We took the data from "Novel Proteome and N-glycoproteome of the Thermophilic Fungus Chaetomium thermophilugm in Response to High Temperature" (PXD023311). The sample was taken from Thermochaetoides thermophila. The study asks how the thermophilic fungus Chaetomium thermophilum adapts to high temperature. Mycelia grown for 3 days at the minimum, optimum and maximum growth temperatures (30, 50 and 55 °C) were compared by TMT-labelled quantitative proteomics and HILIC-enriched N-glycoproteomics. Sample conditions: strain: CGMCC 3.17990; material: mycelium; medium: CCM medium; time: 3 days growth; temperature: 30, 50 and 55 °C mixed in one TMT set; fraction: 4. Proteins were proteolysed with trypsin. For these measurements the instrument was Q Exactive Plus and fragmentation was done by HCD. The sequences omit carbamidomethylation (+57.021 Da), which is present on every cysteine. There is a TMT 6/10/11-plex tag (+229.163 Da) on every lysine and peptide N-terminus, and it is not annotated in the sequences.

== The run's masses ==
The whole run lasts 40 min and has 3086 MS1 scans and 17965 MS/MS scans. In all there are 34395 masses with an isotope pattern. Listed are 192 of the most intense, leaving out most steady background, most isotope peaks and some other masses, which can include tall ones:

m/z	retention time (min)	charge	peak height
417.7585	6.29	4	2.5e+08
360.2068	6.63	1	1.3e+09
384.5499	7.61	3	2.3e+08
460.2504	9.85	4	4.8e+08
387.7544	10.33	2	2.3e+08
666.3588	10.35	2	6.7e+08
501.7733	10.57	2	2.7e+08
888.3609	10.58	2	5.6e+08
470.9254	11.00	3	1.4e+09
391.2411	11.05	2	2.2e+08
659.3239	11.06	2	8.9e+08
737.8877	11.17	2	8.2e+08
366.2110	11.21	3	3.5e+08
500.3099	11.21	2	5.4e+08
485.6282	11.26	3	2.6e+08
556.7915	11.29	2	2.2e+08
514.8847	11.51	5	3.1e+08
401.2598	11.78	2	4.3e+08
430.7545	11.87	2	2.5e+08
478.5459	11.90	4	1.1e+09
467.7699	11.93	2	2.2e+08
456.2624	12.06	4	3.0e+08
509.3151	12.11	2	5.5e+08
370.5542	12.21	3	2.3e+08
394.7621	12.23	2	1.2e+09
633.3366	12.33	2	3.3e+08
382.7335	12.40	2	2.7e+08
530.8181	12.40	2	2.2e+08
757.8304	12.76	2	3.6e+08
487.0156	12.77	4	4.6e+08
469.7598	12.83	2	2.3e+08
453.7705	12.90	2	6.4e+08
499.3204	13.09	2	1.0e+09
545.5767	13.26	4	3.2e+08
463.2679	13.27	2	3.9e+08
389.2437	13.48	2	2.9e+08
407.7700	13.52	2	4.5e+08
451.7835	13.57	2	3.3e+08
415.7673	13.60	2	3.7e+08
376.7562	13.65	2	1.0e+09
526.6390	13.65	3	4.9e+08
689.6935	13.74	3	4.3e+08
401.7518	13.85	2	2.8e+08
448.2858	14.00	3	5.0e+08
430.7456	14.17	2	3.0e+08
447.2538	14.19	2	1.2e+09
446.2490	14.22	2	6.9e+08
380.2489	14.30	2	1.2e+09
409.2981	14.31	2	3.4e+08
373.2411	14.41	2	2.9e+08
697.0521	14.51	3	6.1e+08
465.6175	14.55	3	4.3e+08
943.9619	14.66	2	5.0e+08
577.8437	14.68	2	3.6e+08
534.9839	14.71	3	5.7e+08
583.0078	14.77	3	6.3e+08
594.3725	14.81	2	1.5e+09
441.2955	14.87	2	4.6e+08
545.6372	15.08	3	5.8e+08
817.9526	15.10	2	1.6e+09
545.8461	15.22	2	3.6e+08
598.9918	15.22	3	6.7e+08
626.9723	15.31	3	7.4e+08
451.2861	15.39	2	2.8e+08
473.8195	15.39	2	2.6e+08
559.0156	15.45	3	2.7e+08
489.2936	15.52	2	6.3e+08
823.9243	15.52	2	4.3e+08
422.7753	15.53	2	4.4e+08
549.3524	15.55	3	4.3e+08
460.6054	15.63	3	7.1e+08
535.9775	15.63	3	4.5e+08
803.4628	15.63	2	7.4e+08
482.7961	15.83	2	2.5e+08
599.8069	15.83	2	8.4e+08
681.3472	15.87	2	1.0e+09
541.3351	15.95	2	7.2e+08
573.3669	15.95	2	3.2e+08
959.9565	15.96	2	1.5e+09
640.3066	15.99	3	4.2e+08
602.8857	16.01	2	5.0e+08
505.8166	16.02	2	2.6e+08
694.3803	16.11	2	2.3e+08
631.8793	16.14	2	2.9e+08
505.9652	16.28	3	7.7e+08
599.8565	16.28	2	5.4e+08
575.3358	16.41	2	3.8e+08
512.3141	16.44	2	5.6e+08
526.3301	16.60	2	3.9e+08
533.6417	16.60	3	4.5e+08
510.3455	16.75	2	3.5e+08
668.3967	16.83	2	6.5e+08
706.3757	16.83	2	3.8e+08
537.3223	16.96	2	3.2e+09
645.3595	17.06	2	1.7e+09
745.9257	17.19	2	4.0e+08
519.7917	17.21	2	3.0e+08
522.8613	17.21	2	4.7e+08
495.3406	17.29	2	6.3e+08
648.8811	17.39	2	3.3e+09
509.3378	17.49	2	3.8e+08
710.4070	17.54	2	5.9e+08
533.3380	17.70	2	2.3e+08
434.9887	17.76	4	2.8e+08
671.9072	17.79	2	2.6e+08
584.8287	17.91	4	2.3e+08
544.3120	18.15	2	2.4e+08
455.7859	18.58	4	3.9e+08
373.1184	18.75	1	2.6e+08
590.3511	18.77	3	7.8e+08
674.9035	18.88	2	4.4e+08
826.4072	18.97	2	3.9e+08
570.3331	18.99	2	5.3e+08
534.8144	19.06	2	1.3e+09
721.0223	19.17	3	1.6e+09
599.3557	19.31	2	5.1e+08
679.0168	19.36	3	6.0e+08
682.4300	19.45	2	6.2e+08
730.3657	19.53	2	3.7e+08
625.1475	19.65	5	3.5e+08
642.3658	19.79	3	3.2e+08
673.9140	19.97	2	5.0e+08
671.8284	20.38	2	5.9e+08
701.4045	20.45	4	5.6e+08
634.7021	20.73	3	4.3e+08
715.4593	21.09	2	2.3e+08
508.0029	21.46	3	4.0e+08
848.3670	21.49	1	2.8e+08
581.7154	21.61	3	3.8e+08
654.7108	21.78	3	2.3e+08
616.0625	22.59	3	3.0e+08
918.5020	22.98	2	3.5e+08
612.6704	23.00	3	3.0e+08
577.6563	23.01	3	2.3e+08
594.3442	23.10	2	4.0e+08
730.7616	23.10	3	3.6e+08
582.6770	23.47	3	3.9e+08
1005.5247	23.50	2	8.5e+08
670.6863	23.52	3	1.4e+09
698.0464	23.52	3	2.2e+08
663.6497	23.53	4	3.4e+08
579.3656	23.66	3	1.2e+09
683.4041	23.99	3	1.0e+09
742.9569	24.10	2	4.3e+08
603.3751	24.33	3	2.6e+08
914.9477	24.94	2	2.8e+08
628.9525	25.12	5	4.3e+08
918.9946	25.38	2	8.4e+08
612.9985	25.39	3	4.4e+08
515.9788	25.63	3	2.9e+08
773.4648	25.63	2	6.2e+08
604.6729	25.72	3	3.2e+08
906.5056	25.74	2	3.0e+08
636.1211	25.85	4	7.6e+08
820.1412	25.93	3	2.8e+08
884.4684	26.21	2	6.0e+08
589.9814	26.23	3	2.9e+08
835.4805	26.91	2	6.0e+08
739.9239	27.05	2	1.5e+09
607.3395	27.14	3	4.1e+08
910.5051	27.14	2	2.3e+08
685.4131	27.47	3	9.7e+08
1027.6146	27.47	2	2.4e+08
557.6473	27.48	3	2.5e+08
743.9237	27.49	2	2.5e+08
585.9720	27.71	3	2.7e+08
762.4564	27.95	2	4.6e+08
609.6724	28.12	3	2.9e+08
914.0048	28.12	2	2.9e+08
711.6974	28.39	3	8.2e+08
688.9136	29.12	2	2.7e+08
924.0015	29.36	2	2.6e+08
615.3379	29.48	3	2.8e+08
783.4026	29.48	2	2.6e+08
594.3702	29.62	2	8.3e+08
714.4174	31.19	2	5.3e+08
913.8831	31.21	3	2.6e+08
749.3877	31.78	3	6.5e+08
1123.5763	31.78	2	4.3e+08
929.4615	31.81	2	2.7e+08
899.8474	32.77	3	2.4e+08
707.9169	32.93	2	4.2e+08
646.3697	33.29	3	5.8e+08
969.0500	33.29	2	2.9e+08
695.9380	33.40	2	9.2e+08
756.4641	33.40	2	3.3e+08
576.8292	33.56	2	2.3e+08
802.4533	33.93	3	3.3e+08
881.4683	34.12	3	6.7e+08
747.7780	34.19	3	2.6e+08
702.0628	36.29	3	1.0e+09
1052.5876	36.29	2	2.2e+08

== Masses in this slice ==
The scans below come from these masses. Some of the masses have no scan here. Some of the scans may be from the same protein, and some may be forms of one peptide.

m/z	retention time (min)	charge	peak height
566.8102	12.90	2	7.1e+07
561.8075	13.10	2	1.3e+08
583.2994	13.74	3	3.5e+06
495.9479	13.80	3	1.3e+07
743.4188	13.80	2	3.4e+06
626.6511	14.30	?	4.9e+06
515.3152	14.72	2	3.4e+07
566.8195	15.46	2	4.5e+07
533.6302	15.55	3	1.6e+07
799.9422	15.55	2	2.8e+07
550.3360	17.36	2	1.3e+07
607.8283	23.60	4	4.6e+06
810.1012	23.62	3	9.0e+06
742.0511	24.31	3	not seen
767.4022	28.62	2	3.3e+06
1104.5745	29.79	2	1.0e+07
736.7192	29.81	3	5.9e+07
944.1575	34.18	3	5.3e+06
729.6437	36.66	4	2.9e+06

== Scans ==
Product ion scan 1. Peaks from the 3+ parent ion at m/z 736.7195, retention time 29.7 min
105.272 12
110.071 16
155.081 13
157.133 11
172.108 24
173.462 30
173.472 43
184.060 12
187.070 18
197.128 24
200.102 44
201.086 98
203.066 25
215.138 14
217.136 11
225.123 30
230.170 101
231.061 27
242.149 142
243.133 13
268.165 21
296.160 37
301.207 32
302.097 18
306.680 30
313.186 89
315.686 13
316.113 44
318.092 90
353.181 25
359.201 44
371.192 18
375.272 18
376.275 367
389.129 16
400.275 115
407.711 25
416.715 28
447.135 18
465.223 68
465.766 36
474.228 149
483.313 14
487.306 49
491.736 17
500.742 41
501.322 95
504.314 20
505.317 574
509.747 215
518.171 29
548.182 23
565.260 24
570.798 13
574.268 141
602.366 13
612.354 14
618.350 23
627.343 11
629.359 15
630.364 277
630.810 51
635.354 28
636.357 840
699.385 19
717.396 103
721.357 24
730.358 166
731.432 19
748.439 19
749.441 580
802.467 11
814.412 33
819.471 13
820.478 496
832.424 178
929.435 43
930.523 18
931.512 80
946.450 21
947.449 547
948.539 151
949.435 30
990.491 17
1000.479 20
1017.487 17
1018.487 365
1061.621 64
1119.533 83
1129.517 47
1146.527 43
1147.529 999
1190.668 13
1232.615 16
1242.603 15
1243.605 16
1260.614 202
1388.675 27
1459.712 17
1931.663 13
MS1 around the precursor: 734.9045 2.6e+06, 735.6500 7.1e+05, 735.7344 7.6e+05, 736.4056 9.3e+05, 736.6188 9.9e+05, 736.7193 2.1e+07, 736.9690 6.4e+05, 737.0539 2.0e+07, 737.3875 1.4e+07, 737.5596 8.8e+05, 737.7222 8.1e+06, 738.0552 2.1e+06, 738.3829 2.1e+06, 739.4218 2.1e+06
Candidate: AVTESDDAELQALMEK
Probability: 99%
Next best: none close
From: Eukaryotic translation initiation factor 2 subunit alpha (CTHT_0032740, G0S597, Chaetomium thermophilum)
Labelled peaks: 1147.529 -> b9, 636.357 -> y3, 749.441 -> y4, 505.317 -> y2, 947.449 -> b7, 820.478 -> y5, 376.275 -> y1, 1018.487 -> b8, 630.364 -> b4, 1260.614 -> b10, 832.424 -> b6, 948.539 -> y6, 242.149 -> internal LQ, 400.275 -> b2, 717.396 -> b5, 230.170 -> tag ion, 201.086 -> internal AE, 501.322 -> b3, 318.092 -> internal SDD, 313.186 -> internal LQA, 1119.533 -> a9, 931.512 -> y6-17, 1061.621 -> y7, 487.306 -> y2-18, 1129.517 -> b9-18, 200.102 -> internal QA, 316.113 -> internal DAE, 929.435 -> b7-18, 465.766 -> y6-18^2, 814.412 -> b6-18, 301.207 -> b1, 225.123 -> internal EL-18, 1388.675 -> b11, 231.061 -> internal DD, 353.181 -> internal ELQ-18, 203.066 -> internal SD, 172.108 -> internal QA-28, 618.350 -> y3-18, 1000.479 -> b8-18, 731.432 -> y4-18, 699.385 -> b5-18, 447.135 -> internal ESDD, 187.070 -> internal DA, 930.523 -> y6-18, 302.097 -> internal DDA, 371.192 -> internal ELQ, 990.491 -> a8, 1459.712 -> b12, 1243.605 -> b10-18 M+1, 389.129 -> internal SDDA, 1232.615 -> a10, 1242.603 -> b10-18, 612.354 -> b4-18, 215.138 -> internal EL-28, 483.313 -> b3-18, 243.133 -> internal EL, 602.366 -> a4, 1190.668 -> y8, 802.467 -> y5-18

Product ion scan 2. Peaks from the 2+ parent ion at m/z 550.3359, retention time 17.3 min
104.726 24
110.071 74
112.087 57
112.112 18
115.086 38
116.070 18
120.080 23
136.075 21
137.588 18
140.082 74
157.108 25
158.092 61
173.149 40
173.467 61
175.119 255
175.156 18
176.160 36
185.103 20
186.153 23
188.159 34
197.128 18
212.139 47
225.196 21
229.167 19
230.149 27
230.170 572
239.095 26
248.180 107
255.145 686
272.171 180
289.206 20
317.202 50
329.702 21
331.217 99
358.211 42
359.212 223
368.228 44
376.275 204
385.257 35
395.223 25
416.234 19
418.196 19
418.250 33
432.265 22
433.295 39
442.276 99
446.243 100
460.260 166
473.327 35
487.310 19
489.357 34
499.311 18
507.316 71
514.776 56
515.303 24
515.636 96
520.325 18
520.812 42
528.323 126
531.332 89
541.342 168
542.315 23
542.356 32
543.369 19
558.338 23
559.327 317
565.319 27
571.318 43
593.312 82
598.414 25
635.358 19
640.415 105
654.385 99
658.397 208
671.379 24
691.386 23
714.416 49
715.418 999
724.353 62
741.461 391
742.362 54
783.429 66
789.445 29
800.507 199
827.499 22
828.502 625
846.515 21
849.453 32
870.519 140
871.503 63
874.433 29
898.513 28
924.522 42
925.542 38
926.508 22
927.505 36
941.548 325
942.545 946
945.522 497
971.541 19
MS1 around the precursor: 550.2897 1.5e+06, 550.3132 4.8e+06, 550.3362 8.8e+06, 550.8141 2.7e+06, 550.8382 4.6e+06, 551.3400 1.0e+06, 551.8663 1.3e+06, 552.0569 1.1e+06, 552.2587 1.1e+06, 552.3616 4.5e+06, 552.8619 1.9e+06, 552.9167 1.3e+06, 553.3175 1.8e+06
Candidate: ETVVGLPR
Probability: 99%
Next best: none close
From: WD40 repeat-containing protein (CTHT_0054880, G0SBV0, Chaetomium thermophilum)
Labelled peaks: 715.418 -> b5, 255.145 -> y2-17, 828.502 -> b6, 230.170 -> tag ion, 741.461 -> y7, 559.327 -> b3, 175.119 -> y1, 359.212 -> b1, 658.397 -> b4, 800.507 -> a6, 272.171 -> y2, 541.342 -> y5, 460.260 -> b2, 640.415 -> y6, 331.217 -> a1, 442.276 -> y4, 531.332 -> a3, 158.092 -> y1-17, 112.087 -> imm. R-17, 368.228 -> y3-17, 385.257 -> y3, 157.108 -> y1-18, 432.265 -> a2

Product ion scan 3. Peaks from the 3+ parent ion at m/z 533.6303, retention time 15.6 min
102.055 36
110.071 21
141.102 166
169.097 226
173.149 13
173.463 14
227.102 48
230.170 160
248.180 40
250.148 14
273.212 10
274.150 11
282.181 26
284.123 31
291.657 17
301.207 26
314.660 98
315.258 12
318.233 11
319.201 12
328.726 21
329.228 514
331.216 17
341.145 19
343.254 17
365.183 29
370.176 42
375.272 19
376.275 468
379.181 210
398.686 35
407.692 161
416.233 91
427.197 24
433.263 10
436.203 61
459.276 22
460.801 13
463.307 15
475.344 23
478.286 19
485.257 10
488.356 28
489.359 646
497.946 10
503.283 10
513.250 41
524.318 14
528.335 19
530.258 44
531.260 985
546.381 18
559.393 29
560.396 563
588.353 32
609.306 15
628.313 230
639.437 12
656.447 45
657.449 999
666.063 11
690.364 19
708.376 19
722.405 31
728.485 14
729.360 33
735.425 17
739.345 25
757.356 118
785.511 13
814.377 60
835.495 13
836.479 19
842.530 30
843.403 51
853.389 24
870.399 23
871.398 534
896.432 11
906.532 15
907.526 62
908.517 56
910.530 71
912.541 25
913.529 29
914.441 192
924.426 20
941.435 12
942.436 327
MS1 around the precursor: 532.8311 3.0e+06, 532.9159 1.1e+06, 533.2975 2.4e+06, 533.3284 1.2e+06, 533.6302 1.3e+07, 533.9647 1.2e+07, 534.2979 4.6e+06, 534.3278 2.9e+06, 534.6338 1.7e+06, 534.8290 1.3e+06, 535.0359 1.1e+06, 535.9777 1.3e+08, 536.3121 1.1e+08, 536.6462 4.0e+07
Candidate: ADDPEGGAPALK
Probability: 99%
Next best: none close
From: Carbamoyl phosphate synthase arginine-specific large chain, mitochondrial (CTHT_0009410, G0S0B3, Chaetomium thermophilum)
Labelled peaks: 657.449 -> y4, 531.260 -> b3, 489.359 -> y2, 560.396 -> y3, 871.398 -> b7, 329.228 -> y4^2, 376.275 -> y1, 942.436 -> b8, 628.313 -> b4, 169.097 -> internal AP, 914.441 -> a8, 141.102 -> internal AP-28, 230.170 -> tag ion, 757.356 -> b5, 416.233 -> b2, 814.377 -> b6, 843.403 -> a7, 227.102 -> internal PE, 513.250 -> b3-18, 102.055 -> imm. E, 729.360 -> a5, 284.123 -> internal PEG, 842.530 -> y7, 282.181 -> internal PAL, 301.207 -> b1, 739.345 -> b5-18, 853.389 -> b7-18, 924.426 -> b8-18, 341.145 -> internal PEGG, 728.485 -> y5, 785.511 -> y6, 639.437 -> y4-18, 273.212 -> a1

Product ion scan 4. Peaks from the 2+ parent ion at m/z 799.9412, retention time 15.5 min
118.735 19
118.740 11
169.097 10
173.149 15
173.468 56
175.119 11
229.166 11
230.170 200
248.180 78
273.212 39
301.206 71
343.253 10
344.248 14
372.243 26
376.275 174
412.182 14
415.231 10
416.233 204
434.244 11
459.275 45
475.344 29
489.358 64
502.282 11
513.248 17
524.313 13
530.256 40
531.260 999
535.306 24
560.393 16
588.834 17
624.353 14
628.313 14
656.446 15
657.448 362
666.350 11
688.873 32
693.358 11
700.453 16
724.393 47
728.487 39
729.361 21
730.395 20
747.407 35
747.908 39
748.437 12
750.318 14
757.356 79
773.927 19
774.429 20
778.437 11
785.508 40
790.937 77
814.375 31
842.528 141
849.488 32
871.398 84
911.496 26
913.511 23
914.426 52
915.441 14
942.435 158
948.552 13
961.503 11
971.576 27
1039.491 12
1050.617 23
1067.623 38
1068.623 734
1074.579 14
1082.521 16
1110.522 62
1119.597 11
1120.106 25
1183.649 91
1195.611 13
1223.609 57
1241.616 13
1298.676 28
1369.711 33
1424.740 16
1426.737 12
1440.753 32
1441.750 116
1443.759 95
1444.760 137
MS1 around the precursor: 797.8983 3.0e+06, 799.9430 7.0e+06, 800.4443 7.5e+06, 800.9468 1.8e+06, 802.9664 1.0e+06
Same neutral mass as scan 3, in a different charge state and at about the same time. Shared peaks include scan 3's b8, y1, y2, y3, y4, y5, y6 and y7.
Candidate: ADDPEGGAPALK
Probability: 99%
Next best: none close
From: Carbamoyl phosphate synthase arginine-specific large chain, mitochondrial (CTHT_0009410, G0S0B3, Chaetomium thermophilum)
Labelled peaks: 531.260 -> b3, 1068.623 -> y9, 657.448 -> y4, 416.233 -> b2, 230.170 -> tag ion, 376.275 -> y1, 942.435 -> b8, 842.528 -> y7, 1183.649 -> y10, 871.398 -> b7, 757.356 -> b5, 790.937 -> precursor-18^2, 301.206 -> b1, 489.358 -> y2, 1110.522 -> b10, 1223.609 -> b11, 785.508 -> y6, 728.487 -> y5, 273.212 -> a1, 814.375 -> b6, 1298.676 -> y11, 971.576 -> y8, 1050.617 -> y9-18, 729.361 -> a5, 513.248 -> b3-18, 560.393 -> y3, 412.182 -> internal PEGGA, 628.313 -> b4, 1195.611 -> a11, 1039.491 -> b9, 169.097 -> internal AP

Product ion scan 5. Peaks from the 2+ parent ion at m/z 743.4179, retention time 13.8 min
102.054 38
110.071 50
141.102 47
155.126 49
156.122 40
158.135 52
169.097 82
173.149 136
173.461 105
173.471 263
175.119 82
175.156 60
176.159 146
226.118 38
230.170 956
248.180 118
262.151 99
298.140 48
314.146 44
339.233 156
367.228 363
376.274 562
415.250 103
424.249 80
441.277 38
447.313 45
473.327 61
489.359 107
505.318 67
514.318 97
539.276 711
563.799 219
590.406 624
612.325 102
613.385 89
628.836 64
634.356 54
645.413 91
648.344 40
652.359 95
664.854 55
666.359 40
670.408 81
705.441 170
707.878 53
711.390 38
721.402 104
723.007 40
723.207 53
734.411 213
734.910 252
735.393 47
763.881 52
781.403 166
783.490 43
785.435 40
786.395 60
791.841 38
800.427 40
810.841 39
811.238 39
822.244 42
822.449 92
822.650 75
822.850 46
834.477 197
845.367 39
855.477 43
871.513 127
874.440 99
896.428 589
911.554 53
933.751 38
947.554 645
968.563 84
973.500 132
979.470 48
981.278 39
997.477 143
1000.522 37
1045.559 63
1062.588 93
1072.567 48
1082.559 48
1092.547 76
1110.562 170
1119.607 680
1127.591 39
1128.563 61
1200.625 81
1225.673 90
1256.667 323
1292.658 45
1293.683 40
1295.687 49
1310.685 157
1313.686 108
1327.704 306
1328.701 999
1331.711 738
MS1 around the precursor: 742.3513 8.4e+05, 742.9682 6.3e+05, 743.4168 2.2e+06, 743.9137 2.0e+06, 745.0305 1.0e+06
Candidate: HGDIEDTIK
Probability: 99%
Next best: none close
From: Heterokaryon incompatibility protein HET-C-like protein (CTHT_0006940, G0RYJ7, Chaetomium thermophilum)
Labelled peaks: 230.170 -> tag ion, 539.276 -> b3, 1119.607 -> y8, 947.554 -> y6, 590.406 -> y3, 896.428 -> b6, 376.274 -> y1, 367.228 -> b1, 734.910 -> precursor-17^2, 734.411 -> precursor-18^2, 834.477 -> y5, 1110.562 -> b8, 781.403 -> b5, 339.233 -> a1, 997.477 -> b7, 489.359 -> y2, 652.359 -> b4, 1062.588 -> y7, 424.249 -> b2, 1092.547 -> b8-18, 1045.559 -> y7-17, 110.071 -> imm. H, 1082.559 -> a8, 979.470 -> b7-18, 102.054 -> imm. E

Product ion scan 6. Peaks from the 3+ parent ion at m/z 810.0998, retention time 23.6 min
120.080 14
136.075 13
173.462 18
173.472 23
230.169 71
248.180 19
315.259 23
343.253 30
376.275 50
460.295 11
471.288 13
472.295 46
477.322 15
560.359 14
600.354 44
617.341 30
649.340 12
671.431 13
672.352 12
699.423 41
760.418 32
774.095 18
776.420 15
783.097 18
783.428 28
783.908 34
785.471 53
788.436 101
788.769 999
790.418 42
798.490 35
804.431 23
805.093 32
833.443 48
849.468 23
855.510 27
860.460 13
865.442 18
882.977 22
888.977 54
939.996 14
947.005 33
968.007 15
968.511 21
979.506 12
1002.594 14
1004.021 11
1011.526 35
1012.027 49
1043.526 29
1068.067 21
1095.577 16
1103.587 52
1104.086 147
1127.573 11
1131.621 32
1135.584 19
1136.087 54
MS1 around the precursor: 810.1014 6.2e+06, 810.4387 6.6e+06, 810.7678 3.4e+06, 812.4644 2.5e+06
Candidate: LEQVVGFEYERPQM(ox)TK
Probability: 99%
Next best: none close
From: NAD-dependent epimerase/dehydratase domain-containing protein (CTHT_0053440, G0SDY4, Chaetomium thermophilum)
Labelled peaks: 788.769 -> precursor-64^3, 230.169 -> tag ion, 785.471 -> y5-64, 376.275 -> y1, 1012.027 -> y15-64^2 M+1, 833.443 -> y12-64^2, 472.295 -> b2, 600.354 -> b3, 790.418 -> b11^2, 699.423 -> b4, 1011.526 -> y15-64^2, 798.490 -> b5, 1131.621 -> b8, 617.341 -> y8-64^2, 343.253 -> b1, 1043.526 -> y15^2, 855.510 -> b6, 315.259 -> a1, 849.468 -> y5, 804.431 -> precursor-17^3, 865.442 -> y12^2, 477.322 -> y2, 120.080 -> imm. F, 560.359 -> y3-64, 136.075 -> imm. Y, 671.431 -> a4, 649.340 -> y8^2, 460.295 -> y2-17

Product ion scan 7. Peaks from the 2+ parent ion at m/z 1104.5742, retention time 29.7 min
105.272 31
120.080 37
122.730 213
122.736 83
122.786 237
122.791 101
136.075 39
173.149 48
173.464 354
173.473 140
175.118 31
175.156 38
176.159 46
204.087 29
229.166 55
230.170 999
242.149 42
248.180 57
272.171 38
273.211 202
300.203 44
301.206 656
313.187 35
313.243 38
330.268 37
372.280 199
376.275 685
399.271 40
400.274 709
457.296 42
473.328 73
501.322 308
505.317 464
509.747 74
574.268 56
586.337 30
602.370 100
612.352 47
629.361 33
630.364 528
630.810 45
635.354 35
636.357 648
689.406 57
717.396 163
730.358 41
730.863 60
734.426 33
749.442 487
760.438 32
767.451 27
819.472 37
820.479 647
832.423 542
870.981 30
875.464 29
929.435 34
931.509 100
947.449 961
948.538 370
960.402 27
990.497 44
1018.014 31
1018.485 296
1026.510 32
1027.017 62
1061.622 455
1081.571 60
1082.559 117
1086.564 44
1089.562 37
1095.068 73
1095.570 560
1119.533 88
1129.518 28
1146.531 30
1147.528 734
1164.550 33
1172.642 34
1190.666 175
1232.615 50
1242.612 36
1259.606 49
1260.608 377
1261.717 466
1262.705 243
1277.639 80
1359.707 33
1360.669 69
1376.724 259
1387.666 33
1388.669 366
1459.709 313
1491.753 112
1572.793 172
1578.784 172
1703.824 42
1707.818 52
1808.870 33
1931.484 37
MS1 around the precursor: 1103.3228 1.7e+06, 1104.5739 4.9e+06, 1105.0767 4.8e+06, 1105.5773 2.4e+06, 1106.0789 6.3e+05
Same neutral mass as scan 1, in a different charge state and at about the same time. Shared peaks include that scan's y1, y2, y3, y4, y5, y6, y7 and y8.
Candidate: AVTESDDAELQALMEK
Probability: 99%
Next best: none close
From: Eukaryotic translation initiation factor 2 subunit alpha (CTHT_0032740, G0S597, Chaetomium thermophilum)
Labelled peaks: 230.170 -> tag ion, 947.449 -> b7, 1147.528 -> b9, 400.274 -> b2, 376.275 -> y1, 301.206 -> b1, 636.357 -> y3, 820.479 -> y5, 1095.570 -> precursor-18^2, 832.423 -> b6, 630.364 -> b4, 749.442 -> y4, 505.317 -> y2, 1061.622 -> y7, 1260.608 -> b10, 948.538 -> y6, 1388.669 -> b11, 1459.709 -> b12, 501.322 -> b3, 1018.485 -> b8, 1376.724 -> y10, 273.211 -> a1, 372.280 -> a2, 1190.666 -> y8, 1572.793 -> b13, 1578.784 -> y12, 717.396 -> b5, 1491.753 -> y11, 602.370 -> a4, 931.509 -> y6-17, 1119.533 -> a9, 473.328 -> a3, 1360.669 -> a11, 689.406 -> a5, 1707.818 -> y13, 1232.615 -> a10, 612.352 -> b4-18, 990.497 -> a8, 1703.824 -> b14, 242.149 -> internal LQ, 1242.612 -> b10-18, 313.187 -> internal LQA, 929.435 -> b7-18, 1172.642 -> y8-18, 1359.707 -> y10-17, 1808.870 -> y14, 1129.518 -> b9-18

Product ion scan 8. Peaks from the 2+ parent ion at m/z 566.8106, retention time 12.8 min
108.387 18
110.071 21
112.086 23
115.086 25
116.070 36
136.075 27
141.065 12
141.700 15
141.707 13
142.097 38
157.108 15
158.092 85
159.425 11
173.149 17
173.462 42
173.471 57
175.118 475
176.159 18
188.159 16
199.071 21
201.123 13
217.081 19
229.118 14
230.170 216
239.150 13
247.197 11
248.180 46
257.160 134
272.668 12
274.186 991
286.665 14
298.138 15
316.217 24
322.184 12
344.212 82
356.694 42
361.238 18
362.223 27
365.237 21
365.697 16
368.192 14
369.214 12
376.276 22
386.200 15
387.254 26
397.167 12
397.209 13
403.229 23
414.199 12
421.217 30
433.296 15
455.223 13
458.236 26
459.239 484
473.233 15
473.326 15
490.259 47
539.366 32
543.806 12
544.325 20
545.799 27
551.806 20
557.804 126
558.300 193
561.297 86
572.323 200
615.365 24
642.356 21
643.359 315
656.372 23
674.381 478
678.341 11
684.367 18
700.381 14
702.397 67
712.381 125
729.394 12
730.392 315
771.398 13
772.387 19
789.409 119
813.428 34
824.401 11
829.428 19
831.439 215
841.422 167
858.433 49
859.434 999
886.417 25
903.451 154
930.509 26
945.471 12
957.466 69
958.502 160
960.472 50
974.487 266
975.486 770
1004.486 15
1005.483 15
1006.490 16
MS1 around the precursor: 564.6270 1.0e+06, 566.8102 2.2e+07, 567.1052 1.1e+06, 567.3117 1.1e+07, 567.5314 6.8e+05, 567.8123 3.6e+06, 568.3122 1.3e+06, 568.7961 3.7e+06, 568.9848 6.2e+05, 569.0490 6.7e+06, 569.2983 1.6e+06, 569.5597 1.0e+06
Candidate: NDLASEVR
Probability: 99%
Next best: none close
From: NAD-dependent epimerase/dehydratase domain-containing protein (CTHT_0053440, G0SDY4, Chaetomium thermophilum)
Labelled peaks: 859.434 -> b6, 274.186 -> y2, 459.239 -> b2, 674.381 -> y6, 175.118 -> y1, 643.359 -> b4, 730.392 -> b5, 230.170 -> tag ion, 831.439 -> a6, 572.323 -> b3, 558.300 -> precursor-17^2, 841.422 -> b6-18, 958.502 -> b7, 257.160 -> y2-17, 557.804 -> precursor-18^2, 712.381 -> b5-18, 789.409 -> y7, 561.297 -> y5, 158.092 -> y1-17, 344.212 -> b1, 702.397 -> a5, 490.259 -> y4, 930.509 -> a7, 316.217 -> a1, 615.365 -> a4, 112.086 -> imm. R-17, 656.372 -> y6-18, 403.229 -> y3, 199.071 -> internal SE-18, 544.325 -> a3, 217.081 -> internal SE, 772.387 -> y7-17, 473.233 -> y4-17, 157.108 -> y1-18, 386.200 -> y3-17, 229.118 -> internal DL, 201.123 -> internal DL-28, 771.398 -> y7-18

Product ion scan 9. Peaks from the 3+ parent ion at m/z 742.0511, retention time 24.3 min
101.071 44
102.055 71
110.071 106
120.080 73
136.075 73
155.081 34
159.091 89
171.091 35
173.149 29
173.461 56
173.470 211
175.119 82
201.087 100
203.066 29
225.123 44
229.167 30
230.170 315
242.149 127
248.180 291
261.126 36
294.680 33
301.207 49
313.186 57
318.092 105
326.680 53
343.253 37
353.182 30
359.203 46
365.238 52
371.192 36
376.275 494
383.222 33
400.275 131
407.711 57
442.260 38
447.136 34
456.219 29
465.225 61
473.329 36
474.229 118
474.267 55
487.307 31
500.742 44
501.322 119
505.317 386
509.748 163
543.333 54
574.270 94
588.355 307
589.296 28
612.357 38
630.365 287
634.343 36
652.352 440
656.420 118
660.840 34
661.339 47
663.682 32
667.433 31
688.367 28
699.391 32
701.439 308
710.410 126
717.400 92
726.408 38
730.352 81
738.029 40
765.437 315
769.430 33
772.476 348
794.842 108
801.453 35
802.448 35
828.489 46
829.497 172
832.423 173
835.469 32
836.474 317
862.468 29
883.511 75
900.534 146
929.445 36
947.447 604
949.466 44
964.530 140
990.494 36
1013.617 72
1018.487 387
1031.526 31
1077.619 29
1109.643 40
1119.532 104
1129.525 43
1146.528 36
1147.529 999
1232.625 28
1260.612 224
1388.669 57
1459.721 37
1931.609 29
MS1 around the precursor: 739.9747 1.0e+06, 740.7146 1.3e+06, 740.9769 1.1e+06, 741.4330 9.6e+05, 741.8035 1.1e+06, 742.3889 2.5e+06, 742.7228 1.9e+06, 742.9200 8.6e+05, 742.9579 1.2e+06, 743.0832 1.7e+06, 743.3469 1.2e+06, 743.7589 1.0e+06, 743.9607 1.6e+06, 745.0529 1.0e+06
Relative to scan 1, the neutral mass is about 15.99 Da heavier. The peaks in common include scan 1's b7, b8, b9, b10, b11, b12, y1 and y2. Moved by the same mass: that scan's y3 to 652.352, y4 to 765.437, y5 to 836.474, y6 to 964.530, y7 to 1077.619.
Candidate: AVTESDDAELQALM(ox)EK
Probability: 99%
Next best: none close
From: Eukaryotic translation initiation factor 2 subunit alpha (CTHT_0032740, G0S597, Chaetomium thermophilum)
Labelled peaks: 1147.529 -> b9, 947.447 -> b7, 376.275 -> y1, 652.352 -> y3, 1018.487 -> b8, 505.317 -> y2, 772.476 -> y5-64, 836.474 -> y5, 230.170 -> tag ion, 765.437 -> y4, 701.439 -> y4-64, 588.355 -> y3-64, 630.365 -> b4, 1260.612 -> b10, 832.423 -> b6, 900.534 -> y6-64, 964.530 -> y6, 400.275 -> b2, 242.149 -> internal LQ, 501.322 -> b3, 318.092 -> internal SDD, 1119.532 -> a9, 201.087 -> internal AE, 717.400 -> b5, 102.055 -> imm. E, 313.186 -> internal LQA, 1388.669 -> b11, 326.680 -> y3^2, 301.207 -> b1, 101.071 -> imm. Q, 1129.525 -> b9-18, 612.357 -> b4-18, 1459.721 -> b12, 929.445 -> b7-18, 473.329 -> a3, 990.494 -> a8, 261.126 -> internal LM(ox), 634.343 -> y3-18, 371.192 -> internal ELQ, 447.136 -> internal ESDD, 294.680 -> y3-64^2, 383.222 -> y4^2, 699.391 -> b5-18, 487.307 -> y2-18, 353.182 -> internal ELQ-18, 1077.619 -> y7, 203.066 -> internal SD, 1232.625 -> a10
Likely co-fragmented peptide: IEAIPQIDK, 2+, precursor 742.96. Ions: 543.333 -> b3, 656.420 -> b4, 829.497 -> y5, 1013.617 -> y7, 1109.643 -> b8

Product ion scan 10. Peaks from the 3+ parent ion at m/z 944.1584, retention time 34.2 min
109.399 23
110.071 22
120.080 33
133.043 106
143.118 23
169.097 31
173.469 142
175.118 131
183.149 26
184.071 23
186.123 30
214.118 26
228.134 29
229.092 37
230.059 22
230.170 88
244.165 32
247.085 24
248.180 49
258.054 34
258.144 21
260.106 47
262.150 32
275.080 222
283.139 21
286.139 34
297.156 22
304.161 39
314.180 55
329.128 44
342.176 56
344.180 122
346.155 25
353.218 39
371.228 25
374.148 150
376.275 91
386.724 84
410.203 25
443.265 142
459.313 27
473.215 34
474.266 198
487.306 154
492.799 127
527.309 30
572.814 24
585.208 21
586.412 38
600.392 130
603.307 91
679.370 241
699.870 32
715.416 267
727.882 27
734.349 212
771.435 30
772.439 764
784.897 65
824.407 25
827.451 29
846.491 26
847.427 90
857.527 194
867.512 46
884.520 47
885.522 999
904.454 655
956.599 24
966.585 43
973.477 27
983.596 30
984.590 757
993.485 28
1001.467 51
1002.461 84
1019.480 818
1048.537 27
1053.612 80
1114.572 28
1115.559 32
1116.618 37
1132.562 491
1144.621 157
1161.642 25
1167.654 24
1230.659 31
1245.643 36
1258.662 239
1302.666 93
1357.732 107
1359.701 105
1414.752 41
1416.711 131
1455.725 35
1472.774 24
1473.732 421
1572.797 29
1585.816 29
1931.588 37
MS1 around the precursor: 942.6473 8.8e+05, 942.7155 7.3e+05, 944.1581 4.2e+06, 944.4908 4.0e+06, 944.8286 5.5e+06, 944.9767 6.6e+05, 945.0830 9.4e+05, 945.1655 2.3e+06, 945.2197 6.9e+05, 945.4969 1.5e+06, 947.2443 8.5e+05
Candidate: TGVIDGIVCNVGGGGLLN(deam)GIMEGLER
Probability: 99%
Next best: none close
From: L-serine ammonia-lyase (CTHT_0061490, G0SFB8, Chaetomium thermophilum)
Labelled peaks: 885.522 -> b7, 1019.480 -> y9, 772.439 -> b6, 984.590 -> b8, 904.454 -> y8, 1132.562 -> y10, 1473.732 -> y15, 715.416 -> b5, 1258.662 -> b10, 275.080 -> internal CN, 734.349 -> y6, 474.266 -> y4, 857.527 -> a7, 1144.621 -> b9, 487.306 -> b3, 374.148 -> internal VCN, 175.118 -> y1, 1416.711 -> y14, 600.392 -> b4, 1357.732 -> b11, 133.043 -> imm. C(cam), 1359.701 -> y13, 1302.666 -> y12, 603.307 -> y5, 847.427 -> y7, 230.170 -> tag ion, 1002.461 -> y9-17, 1001.467 -> y9-18, 260.106 -> internal VC, 867.512 -> b7-18, 966.585 -> b8-18, 1414.752 -> b12, 304.161 -> y2, 229.092 -> internal GGGG, 1245.643 -> y11, 1455.725 -> y15-18, 473.215 -> internal VCNV, 286.139 -> internal IDG, 186.123 -> internal NV-28, 1585.816 -> b15, 228.134 -> internal GGL, 1572.797 -> y16, 459.313 -> a3, 973.477 -> y19^2, 214.118 -> internal NV, 956.599 -> a8, 247.085 -> internal CN-28

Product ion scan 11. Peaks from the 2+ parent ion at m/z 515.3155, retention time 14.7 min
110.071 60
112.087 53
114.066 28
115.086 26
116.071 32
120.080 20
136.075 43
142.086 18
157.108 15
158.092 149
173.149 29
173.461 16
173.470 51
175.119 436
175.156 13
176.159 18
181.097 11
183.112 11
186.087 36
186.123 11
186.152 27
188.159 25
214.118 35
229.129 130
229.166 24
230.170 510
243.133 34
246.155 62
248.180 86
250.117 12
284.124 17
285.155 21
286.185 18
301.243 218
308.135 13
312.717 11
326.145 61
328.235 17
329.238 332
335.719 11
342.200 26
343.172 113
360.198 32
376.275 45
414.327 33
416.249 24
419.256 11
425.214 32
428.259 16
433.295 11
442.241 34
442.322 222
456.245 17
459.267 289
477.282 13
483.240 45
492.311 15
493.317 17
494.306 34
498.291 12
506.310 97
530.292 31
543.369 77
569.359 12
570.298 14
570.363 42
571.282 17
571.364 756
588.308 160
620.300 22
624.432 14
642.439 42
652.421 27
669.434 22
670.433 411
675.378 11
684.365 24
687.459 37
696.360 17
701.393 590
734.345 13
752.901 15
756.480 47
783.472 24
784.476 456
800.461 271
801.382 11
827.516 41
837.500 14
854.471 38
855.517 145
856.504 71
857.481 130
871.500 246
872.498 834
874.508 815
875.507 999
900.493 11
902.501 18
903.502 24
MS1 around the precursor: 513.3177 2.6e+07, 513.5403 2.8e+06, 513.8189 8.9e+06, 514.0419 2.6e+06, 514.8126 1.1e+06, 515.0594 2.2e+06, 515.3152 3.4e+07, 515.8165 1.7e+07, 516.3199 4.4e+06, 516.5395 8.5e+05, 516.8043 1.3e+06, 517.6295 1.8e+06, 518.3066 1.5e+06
Candidate: VIEVNAR
Probability: 99%
Next best: none close
From: Carbamoyl phosphate synthase arginine-specific large chain, mitochondrial (CTHT_0009410, G0S0B3, Chaetomium thermophilum)
Labelled peaks: 571.364 -> b3, 701.393 -> y6, 230.170 -> tag ion, 784.476 -> b5, 175.119 -> y1, 670.433 -> b4, 329.238 -> b1, 459.267 -> y4, 442.322 -> b2, 301.243 -> a1, 588.308 -> y5, 158.092 -> y1-17, 855.517 -> b6, 229.129 -> y2-17, 343.172 -> y3-17, 506.310 -> precursor-18^2, 543.369 -> a3, 246.155 -> y2, 112.087 -> imm. R-17, 756.480 -> a5, 642.439 -> a4, 827.516 -> a6, 186.087 -> internal NA, 214.118 -> internal VN, 243.133 -> internal IE, 442.241 -> y4-17, 414.327 -> a2, 360.198 -> y3, 652.421 -> b4-18, 342.200 -> internal IEV, 684.365 -> y6-17, 285.155 -> internal VNA, 456.245 -> internal IEVN, 571.282 -> y5-17, 157.108 -> y1-18, 570.298 -> y5-18, 837.500 -> b6-18, 186.123 -> internal VN-28

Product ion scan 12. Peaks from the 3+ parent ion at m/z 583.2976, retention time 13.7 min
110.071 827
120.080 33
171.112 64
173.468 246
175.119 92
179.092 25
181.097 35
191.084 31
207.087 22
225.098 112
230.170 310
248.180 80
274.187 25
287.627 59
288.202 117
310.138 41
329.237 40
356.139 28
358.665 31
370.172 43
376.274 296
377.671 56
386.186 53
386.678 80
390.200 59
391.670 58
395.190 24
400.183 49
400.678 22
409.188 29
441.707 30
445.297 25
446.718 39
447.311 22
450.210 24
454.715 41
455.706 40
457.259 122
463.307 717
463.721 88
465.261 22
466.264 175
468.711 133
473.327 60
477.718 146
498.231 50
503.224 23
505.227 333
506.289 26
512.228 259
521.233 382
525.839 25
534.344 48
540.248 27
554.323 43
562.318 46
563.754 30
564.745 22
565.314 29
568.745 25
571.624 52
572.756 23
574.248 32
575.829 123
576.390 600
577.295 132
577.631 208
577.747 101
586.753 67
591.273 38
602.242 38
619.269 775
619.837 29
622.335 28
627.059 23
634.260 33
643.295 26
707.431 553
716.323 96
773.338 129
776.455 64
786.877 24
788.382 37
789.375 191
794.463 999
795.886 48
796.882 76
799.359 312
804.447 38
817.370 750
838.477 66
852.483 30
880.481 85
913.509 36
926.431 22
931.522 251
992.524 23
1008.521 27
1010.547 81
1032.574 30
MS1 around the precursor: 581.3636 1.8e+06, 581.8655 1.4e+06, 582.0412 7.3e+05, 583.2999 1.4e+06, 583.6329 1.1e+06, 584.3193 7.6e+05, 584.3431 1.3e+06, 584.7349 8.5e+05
Candidate: CDNPTHSMLSK
Probability: 99%
Next best: none close
From: Heterokaryon incompatibility protein HET-C-like protein (CTHT_0006940, G0RYJ7, Chaetomium thermophilum)
Labelled peaks: 794.463 -> y5, 110.071 -> imm. H, 619.269 -> b3, 817.370 -> b5, 463.307 -> y2, 576.390 -> y3, 707.431 -> y4, 521.233 -> b7^2, 505.227 -> b2, 799.359 -> b5-18, 230.170 -> tag ion, 376.274 -> y1, 512.228 -> b7-18^2, 931.522 -> y6, 577.631 -> precursor-18^3 M+1, 789.375 -> a5, 466.264 -> y6^2, 477.718 -> b6^2, 468.711 -> b6-18^2, 577.295 -> precursor-18^3, 457.259 -> y6-18^2, 225.098 -> internal HS, 577.747 -> b8-18^2, 716.323 -> b4, 586.753 -> b8^2, 776.455 -> y5-18, 390.200 -> b1, 591.273 -> a3, 602.242 -> b3-17, 913.509 -> y6-18, 1032.574 -> y7, 565.314 -> y8^2, 622.335 -> y9^2, 356.139 -> internal HSM, 643.295 -> b9^2, 445.297 -> y2-18, 450.210 -> internal NPTH, 207.087 -> internal HS-18

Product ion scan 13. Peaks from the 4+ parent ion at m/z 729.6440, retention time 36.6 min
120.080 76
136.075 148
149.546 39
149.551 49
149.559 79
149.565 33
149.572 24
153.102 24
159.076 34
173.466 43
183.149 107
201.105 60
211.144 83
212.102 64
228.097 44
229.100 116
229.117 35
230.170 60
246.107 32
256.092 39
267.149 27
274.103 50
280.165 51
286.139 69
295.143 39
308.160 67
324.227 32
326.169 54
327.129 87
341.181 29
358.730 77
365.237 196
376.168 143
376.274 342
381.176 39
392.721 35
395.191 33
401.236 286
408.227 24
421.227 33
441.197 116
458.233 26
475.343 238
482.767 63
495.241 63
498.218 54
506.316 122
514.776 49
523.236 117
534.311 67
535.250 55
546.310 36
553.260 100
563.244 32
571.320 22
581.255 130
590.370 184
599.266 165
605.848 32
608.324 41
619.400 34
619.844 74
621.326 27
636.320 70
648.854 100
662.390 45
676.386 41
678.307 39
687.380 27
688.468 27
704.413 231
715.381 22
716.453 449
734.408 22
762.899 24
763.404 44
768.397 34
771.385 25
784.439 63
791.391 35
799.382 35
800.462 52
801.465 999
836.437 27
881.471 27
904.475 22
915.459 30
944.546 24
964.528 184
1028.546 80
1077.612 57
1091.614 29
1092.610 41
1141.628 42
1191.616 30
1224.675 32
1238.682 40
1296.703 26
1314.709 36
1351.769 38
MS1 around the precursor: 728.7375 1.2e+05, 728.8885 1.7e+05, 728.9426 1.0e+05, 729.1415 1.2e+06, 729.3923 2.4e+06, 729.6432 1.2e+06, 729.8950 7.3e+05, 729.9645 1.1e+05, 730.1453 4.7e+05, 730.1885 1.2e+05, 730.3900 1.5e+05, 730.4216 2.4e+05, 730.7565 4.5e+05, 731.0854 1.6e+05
Candidate: no reliable match

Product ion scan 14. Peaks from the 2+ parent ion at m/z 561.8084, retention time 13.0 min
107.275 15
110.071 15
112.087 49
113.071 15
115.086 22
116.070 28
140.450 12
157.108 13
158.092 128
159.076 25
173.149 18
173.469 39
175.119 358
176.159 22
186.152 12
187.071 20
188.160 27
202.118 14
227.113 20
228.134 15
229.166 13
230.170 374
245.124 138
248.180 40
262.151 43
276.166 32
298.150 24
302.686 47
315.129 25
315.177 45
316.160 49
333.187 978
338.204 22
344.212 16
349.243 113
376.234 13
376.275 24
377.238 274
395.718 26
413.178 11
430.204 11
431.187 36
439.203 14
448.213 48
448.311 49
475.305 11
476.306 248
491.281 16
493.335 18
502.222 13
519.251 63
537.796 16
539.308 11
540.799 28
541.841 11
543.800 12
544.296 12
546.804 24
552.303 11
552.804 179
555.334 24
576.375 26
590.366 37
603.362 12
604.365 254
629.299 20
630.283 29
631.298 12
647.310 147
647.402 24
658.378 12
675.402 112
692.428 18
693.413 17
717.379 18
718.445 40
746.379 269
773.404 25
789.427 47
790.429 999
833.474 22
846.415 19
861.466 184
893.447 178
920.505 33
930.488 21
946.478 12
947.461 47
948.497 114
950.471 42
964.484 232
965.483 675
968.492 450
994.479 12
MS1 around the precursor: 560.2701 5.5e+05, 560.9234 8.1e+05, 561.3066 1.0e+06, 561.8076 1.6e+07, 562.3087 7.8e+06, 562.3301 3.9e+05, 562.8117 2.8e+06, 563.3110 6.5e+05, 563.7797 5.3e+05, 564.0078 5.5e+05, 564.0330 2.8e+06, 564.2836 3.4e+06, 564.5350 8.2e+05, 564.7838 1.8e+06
Candidate: FVQADASR
Probability: 99%
Next best: none close
From: NAD-dependent epimerase/dehydratase domain-containing protein (CTHT_0053440, G0SDY4, Chaetomium thermophilum)
Labelled peaks: 790.429 -> b5, 333.187 -> y3, 230.170 -> tag ion, 175.119 -> y1, 377.238 -> b1, 746.379 -> y7, 604.365 -> b3, 476.306 -> b2, 861.466 -> b6, 552.804 -> precursor-18^2, 647.310 -> y6, 245.124 -> y2-17, 158.092 -> y1-17, 948.497 -> b7, 349.243 -> a1, 675.402 -> b4, 519.251 -> y5, 316.160 -> y3-17, 448.311 -> a2, 112.087 -> imm. R-17, 448.213 -> y4, 315.177 -> y3-18, 262.151 -> y2, 431.187 -> y4-17, 920.505 -> a7, 630.283 -> y6-17, 576.375 -> a3, 315.129 -> internal QAD, 773.404 -> b5-17, 159.076 -> internal AS, 647.402 -> a4, 833.474 -> a6, 930.488 -> b7-18, 187.071 -> internal AD, 629.299 -> y6-18, 228.134 -> internal VQ, 157.108 -> y1-18, 502.222 -> y5-17, 658.378 -> b4-17, 430.204 -> y4-18

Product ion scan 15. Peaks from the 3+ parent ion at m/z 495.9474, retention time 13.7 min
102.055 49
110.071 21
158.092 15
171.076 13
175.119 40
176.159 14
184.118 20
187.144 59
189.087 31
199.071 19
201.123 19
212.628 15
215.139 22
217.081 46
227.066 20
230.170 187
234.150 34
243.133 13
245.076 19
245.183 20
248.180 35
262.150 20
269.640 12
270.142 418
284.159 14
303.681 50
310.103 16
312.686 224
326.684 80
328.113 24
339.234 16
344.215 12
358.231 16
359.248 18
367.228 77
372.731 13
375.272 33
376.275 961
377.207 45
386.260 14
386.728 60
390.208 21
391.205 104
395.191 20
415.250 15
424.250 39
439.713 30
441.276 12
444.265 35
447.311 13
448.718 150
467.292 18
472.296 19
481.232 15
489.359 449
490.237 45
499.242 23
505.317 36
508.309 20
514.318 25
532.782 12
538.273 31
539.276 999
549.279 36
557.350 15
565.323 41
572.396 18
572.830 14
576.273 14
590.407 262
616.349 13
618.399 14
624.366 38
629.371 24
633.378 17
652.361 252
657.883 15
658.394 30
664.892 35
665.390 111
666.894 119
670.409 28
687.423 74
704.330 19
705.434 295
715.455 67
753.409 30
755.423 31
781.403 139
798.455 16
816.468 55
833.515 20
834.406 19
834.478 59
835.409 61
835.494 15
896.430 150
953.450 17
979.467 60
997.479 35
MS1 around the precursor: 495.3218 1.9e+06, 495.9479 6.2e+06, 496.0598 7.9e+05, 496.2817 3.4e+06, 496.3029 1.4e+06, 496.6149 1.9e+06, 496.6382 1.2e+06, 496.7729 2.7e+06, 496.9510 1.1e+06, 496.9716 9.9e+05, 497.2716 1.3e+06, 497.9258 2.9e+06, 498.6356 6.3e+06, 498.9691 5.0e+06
Same neutral mass as scan 5, at another charge and at about the same time. Recurring here: that scan's b4, b5, b6, b7, y1, y2, y3 and y5.
Candidate: HGDIEDTIK
Probability: 99%
Next best: none close
From: Heterokaryon incompatibility protein HET-C-like protein (CTHT_0006940, G0RYJ7, Chaetomium thermophilum)
Labelled peaks: 539.276 -> b3, 376.275 -> y1, 489.359 -> y2, 270.142 -> b3^2, 705.434 -> y4, 590.407 -> y3, 652.361 -> b4, 230.170 -> tag ion, 448.718 -> b6^2, 896.430 -> b6, 781.403 -> b5, 391.205 -> b5^2, 326.684 -> b4^2, 367.228 -> b1, 687.423 -> y4-18, 979.467 -> b7-18, 187.144 -> internal TI-28, 834.478 -> y5, 816.468 -> y5-18, 102.055 -> imm. E, 217.081 -> internal DT, 490.237 -> b7-18^2, 424.250 -> b2, 624.366 -> a4, 997.479 -> b7, 189.087 -> internal DT-28, 439.713 -> b6-18^2, 753.409 -> a5, 499.242 -> b7^2, 215.139 -> internal TI, 110.071 -> imm. H, 184.118 -> b1^2, 227.066 -> internal ED-18, 245.183 -> y2^2, 245.076 -> internal ED, 199.071 -> internal DT-18, 572.396 -> y3-18, 359.248 -> y1-17, 339.234 -> a1, 212.628 -> b2^2, 243.133 -> internal IE, 344.215 -> y4-18^2

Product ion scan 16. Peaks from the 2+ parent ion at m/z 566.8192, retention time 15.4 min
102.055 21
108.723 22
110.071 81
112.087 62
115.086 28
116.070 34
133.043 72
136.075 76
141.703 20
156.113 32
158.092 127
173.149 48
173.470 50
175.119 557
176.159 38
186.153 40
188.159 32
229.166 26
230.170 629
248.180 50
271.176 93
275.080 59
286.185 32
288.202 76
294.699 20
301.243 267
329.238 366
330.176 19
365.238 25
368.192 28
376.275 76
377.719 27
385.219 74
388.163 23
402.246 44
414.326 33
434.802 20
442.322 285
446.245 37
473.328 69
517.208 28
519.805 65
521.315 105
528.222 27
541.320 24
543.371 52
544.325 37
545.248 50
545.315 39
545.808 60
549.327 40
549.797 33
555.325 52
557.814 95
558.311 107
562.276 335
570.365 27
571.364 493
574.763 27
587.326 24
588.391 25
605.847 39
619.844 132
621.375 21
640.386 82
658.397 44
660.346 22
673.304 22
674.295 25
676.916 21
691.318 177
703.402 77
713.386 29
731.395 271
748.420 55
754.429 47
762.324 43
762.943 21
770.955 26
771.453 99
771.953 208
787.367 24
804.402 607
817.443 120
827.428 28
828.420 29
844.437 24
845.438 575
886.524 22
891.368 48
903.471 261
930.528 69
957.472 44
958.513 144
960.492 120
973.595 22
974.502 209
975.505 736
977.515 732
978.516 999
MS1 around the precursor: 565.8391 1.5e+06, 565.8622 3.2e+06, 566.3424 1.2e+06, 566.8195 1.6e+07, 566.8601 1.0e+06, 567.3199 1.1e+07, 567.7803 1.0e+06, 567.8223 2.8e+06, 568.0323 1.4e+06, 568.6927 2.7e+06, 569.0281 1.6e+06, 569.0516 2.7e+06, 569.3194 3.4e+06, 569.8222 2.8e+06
Candidate: VIECNLR
Probability: 99%
Next best: none close
From: Carbamoyl phosphate synthase arginine-specific large chain, mitochondrial (CTHT_0009410, G0S0B3, Chaetomium thermophilum)
Labelled peaks: 230.170 -> tag ion, 804.402 -> y6, 845.438 -> b5, 175.119 -> y1, 571.364 -> b3, 329.238 -> b1, 562.276 -> y4, 442.322 -> b2, 731.395 -> b4, 301.243 -> a1, 691.318 -> y5, 958.513 -> b6, 158.092 -> y1-17, 817.443 -> a5, 558.311 -> precursor-17^2, 557.814 -> precursor-18^2, 271.176 -> y2-17, 703.402 -> a4, 288.202 -> y2, 385.219 -> y3-17, 133.043 -> imm. C(cam), 930.528 -> a6, 112.087 -> imm. R-17, 275.080 -> internal CN, 543.371 -> a3, 545.248 -> y4-17, 402.246 -> y3, 414.326 -> a2, 713.386 -> b4-18, 827.428 -> b5-18, 517.208 -> internal IECN, 674.295 -> y5-17, 388.163 -> internal CNL, 673.304 -> y5-18, 102.055 -> imm. E

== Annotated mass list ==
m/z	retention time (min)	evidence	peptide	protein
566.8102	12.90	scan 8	NDLASEVR	NAD-dependent epimerase/dehydratase domain-containing protein (G0SDY4)
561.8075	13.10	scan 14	FVQADASR	NAD-dependent epimerase/dehydratase domain-containing protein (G0SDY4)
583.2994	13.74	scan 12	CDNPTHSMLSK	Heterokaryon incompatibility protein HET-C-like protein (G0RYJ7)
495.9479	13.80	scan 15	HGDIEDTIK	Heterokaryon incompatibility protein HET-C-like protein (G0RYJ7)
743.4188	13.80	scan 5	HGDIEDTIK	Heterokaryon incompatibility protein HET-C-like protein (G0RYJ7)
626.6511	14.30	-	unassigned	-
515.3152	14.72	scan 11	VIEVNAR	Carbamoyl phosphate synthase arginine-specific large chain, mitochondrial (G0S0B3)
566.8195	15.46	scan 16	VIECNLR	Carbamoyl phosphate synthase arginine-specific large chain, mitochondrial (G0S0B3)
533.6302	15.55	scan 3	ADDPEGGAPALK	Carbamoyl phosphate synthase arginine-specific large chain, mitochondrial (G0S0B3)
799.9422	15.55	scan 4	ADDPEGGAPALK	Carbamoyl phosphate synthase arginine-specific large chain, mitochondrial (G0S0B3)
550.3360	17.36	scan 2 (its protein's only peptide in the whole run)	ETVVGLPR	WD40 repeat-containing protein (G0SBV0) (rests on one peptide)
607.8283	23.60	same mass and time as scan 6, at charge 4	LEQVVGFEYERPQM(ox)TK	NAD-dependent epimerase/dehydratase domain-containing protein (G0SDY4)
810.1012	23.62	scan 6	LEQVVGFEYERPQM(ox)TK	NAD-dependent epimerase/dehydratase domain-containing protein (G0SDY4)
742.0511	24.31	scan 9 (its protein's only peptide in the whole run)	AVTESDDAELQALM(ox)EK	Eukaryotic translation initiation factor 2 subunit alpha (G0S597) (rests on one peptide)
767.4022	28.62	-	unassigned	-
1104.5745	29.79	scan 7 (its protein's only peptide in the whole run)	AVTESDDAELQALMEK	Eukaryotic translation initiation factor 2 subunit alpha (G0S597) (rests on one peptide)
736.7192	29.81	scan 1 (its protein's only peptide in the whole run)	AVTESDDAELQALMEK	Eukaryotic translation initiation factor 2 subunit alpha (G0S597) (rests on one peptide)
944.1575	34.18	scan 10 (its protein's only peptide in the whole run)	TGVIDGIVCNVGGGGLLN(deam)GIMEGLER	L-serine ammonia-lyase (G0SFB8) (rests on one peptide)
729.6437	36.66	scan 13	unassigned	-

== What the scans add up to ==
- Scans 3, 4, 11 and 16: 3 peptides of Carbamoyl phosphate synthase arginine-specific large chain, mitochondrial (CTHT_0009410, G0S0B3, Chaetomium thermophilum). These scans cover residues 378-384 and 1054-1072 of its 1314 residues.
- Scans 5, 12 and 15: 2 peptides of Heterokaryon incompatibility protein HET-C-like protein (CTHT_0006940, G0RYJ7, Chaetomium thermophilum). These scans cover residues 47-55 and 470-480 of its 764 residues.
- Scans 6, 8 and 14: 3 peptides of NAD-dependent epimerase/dehydratase domain-containing protein (CTHT_0053440, G0SDY4, Chaetomium thermophilum). These scans cover residues 27-34, 59-66 and 344-359 of its 376 residues.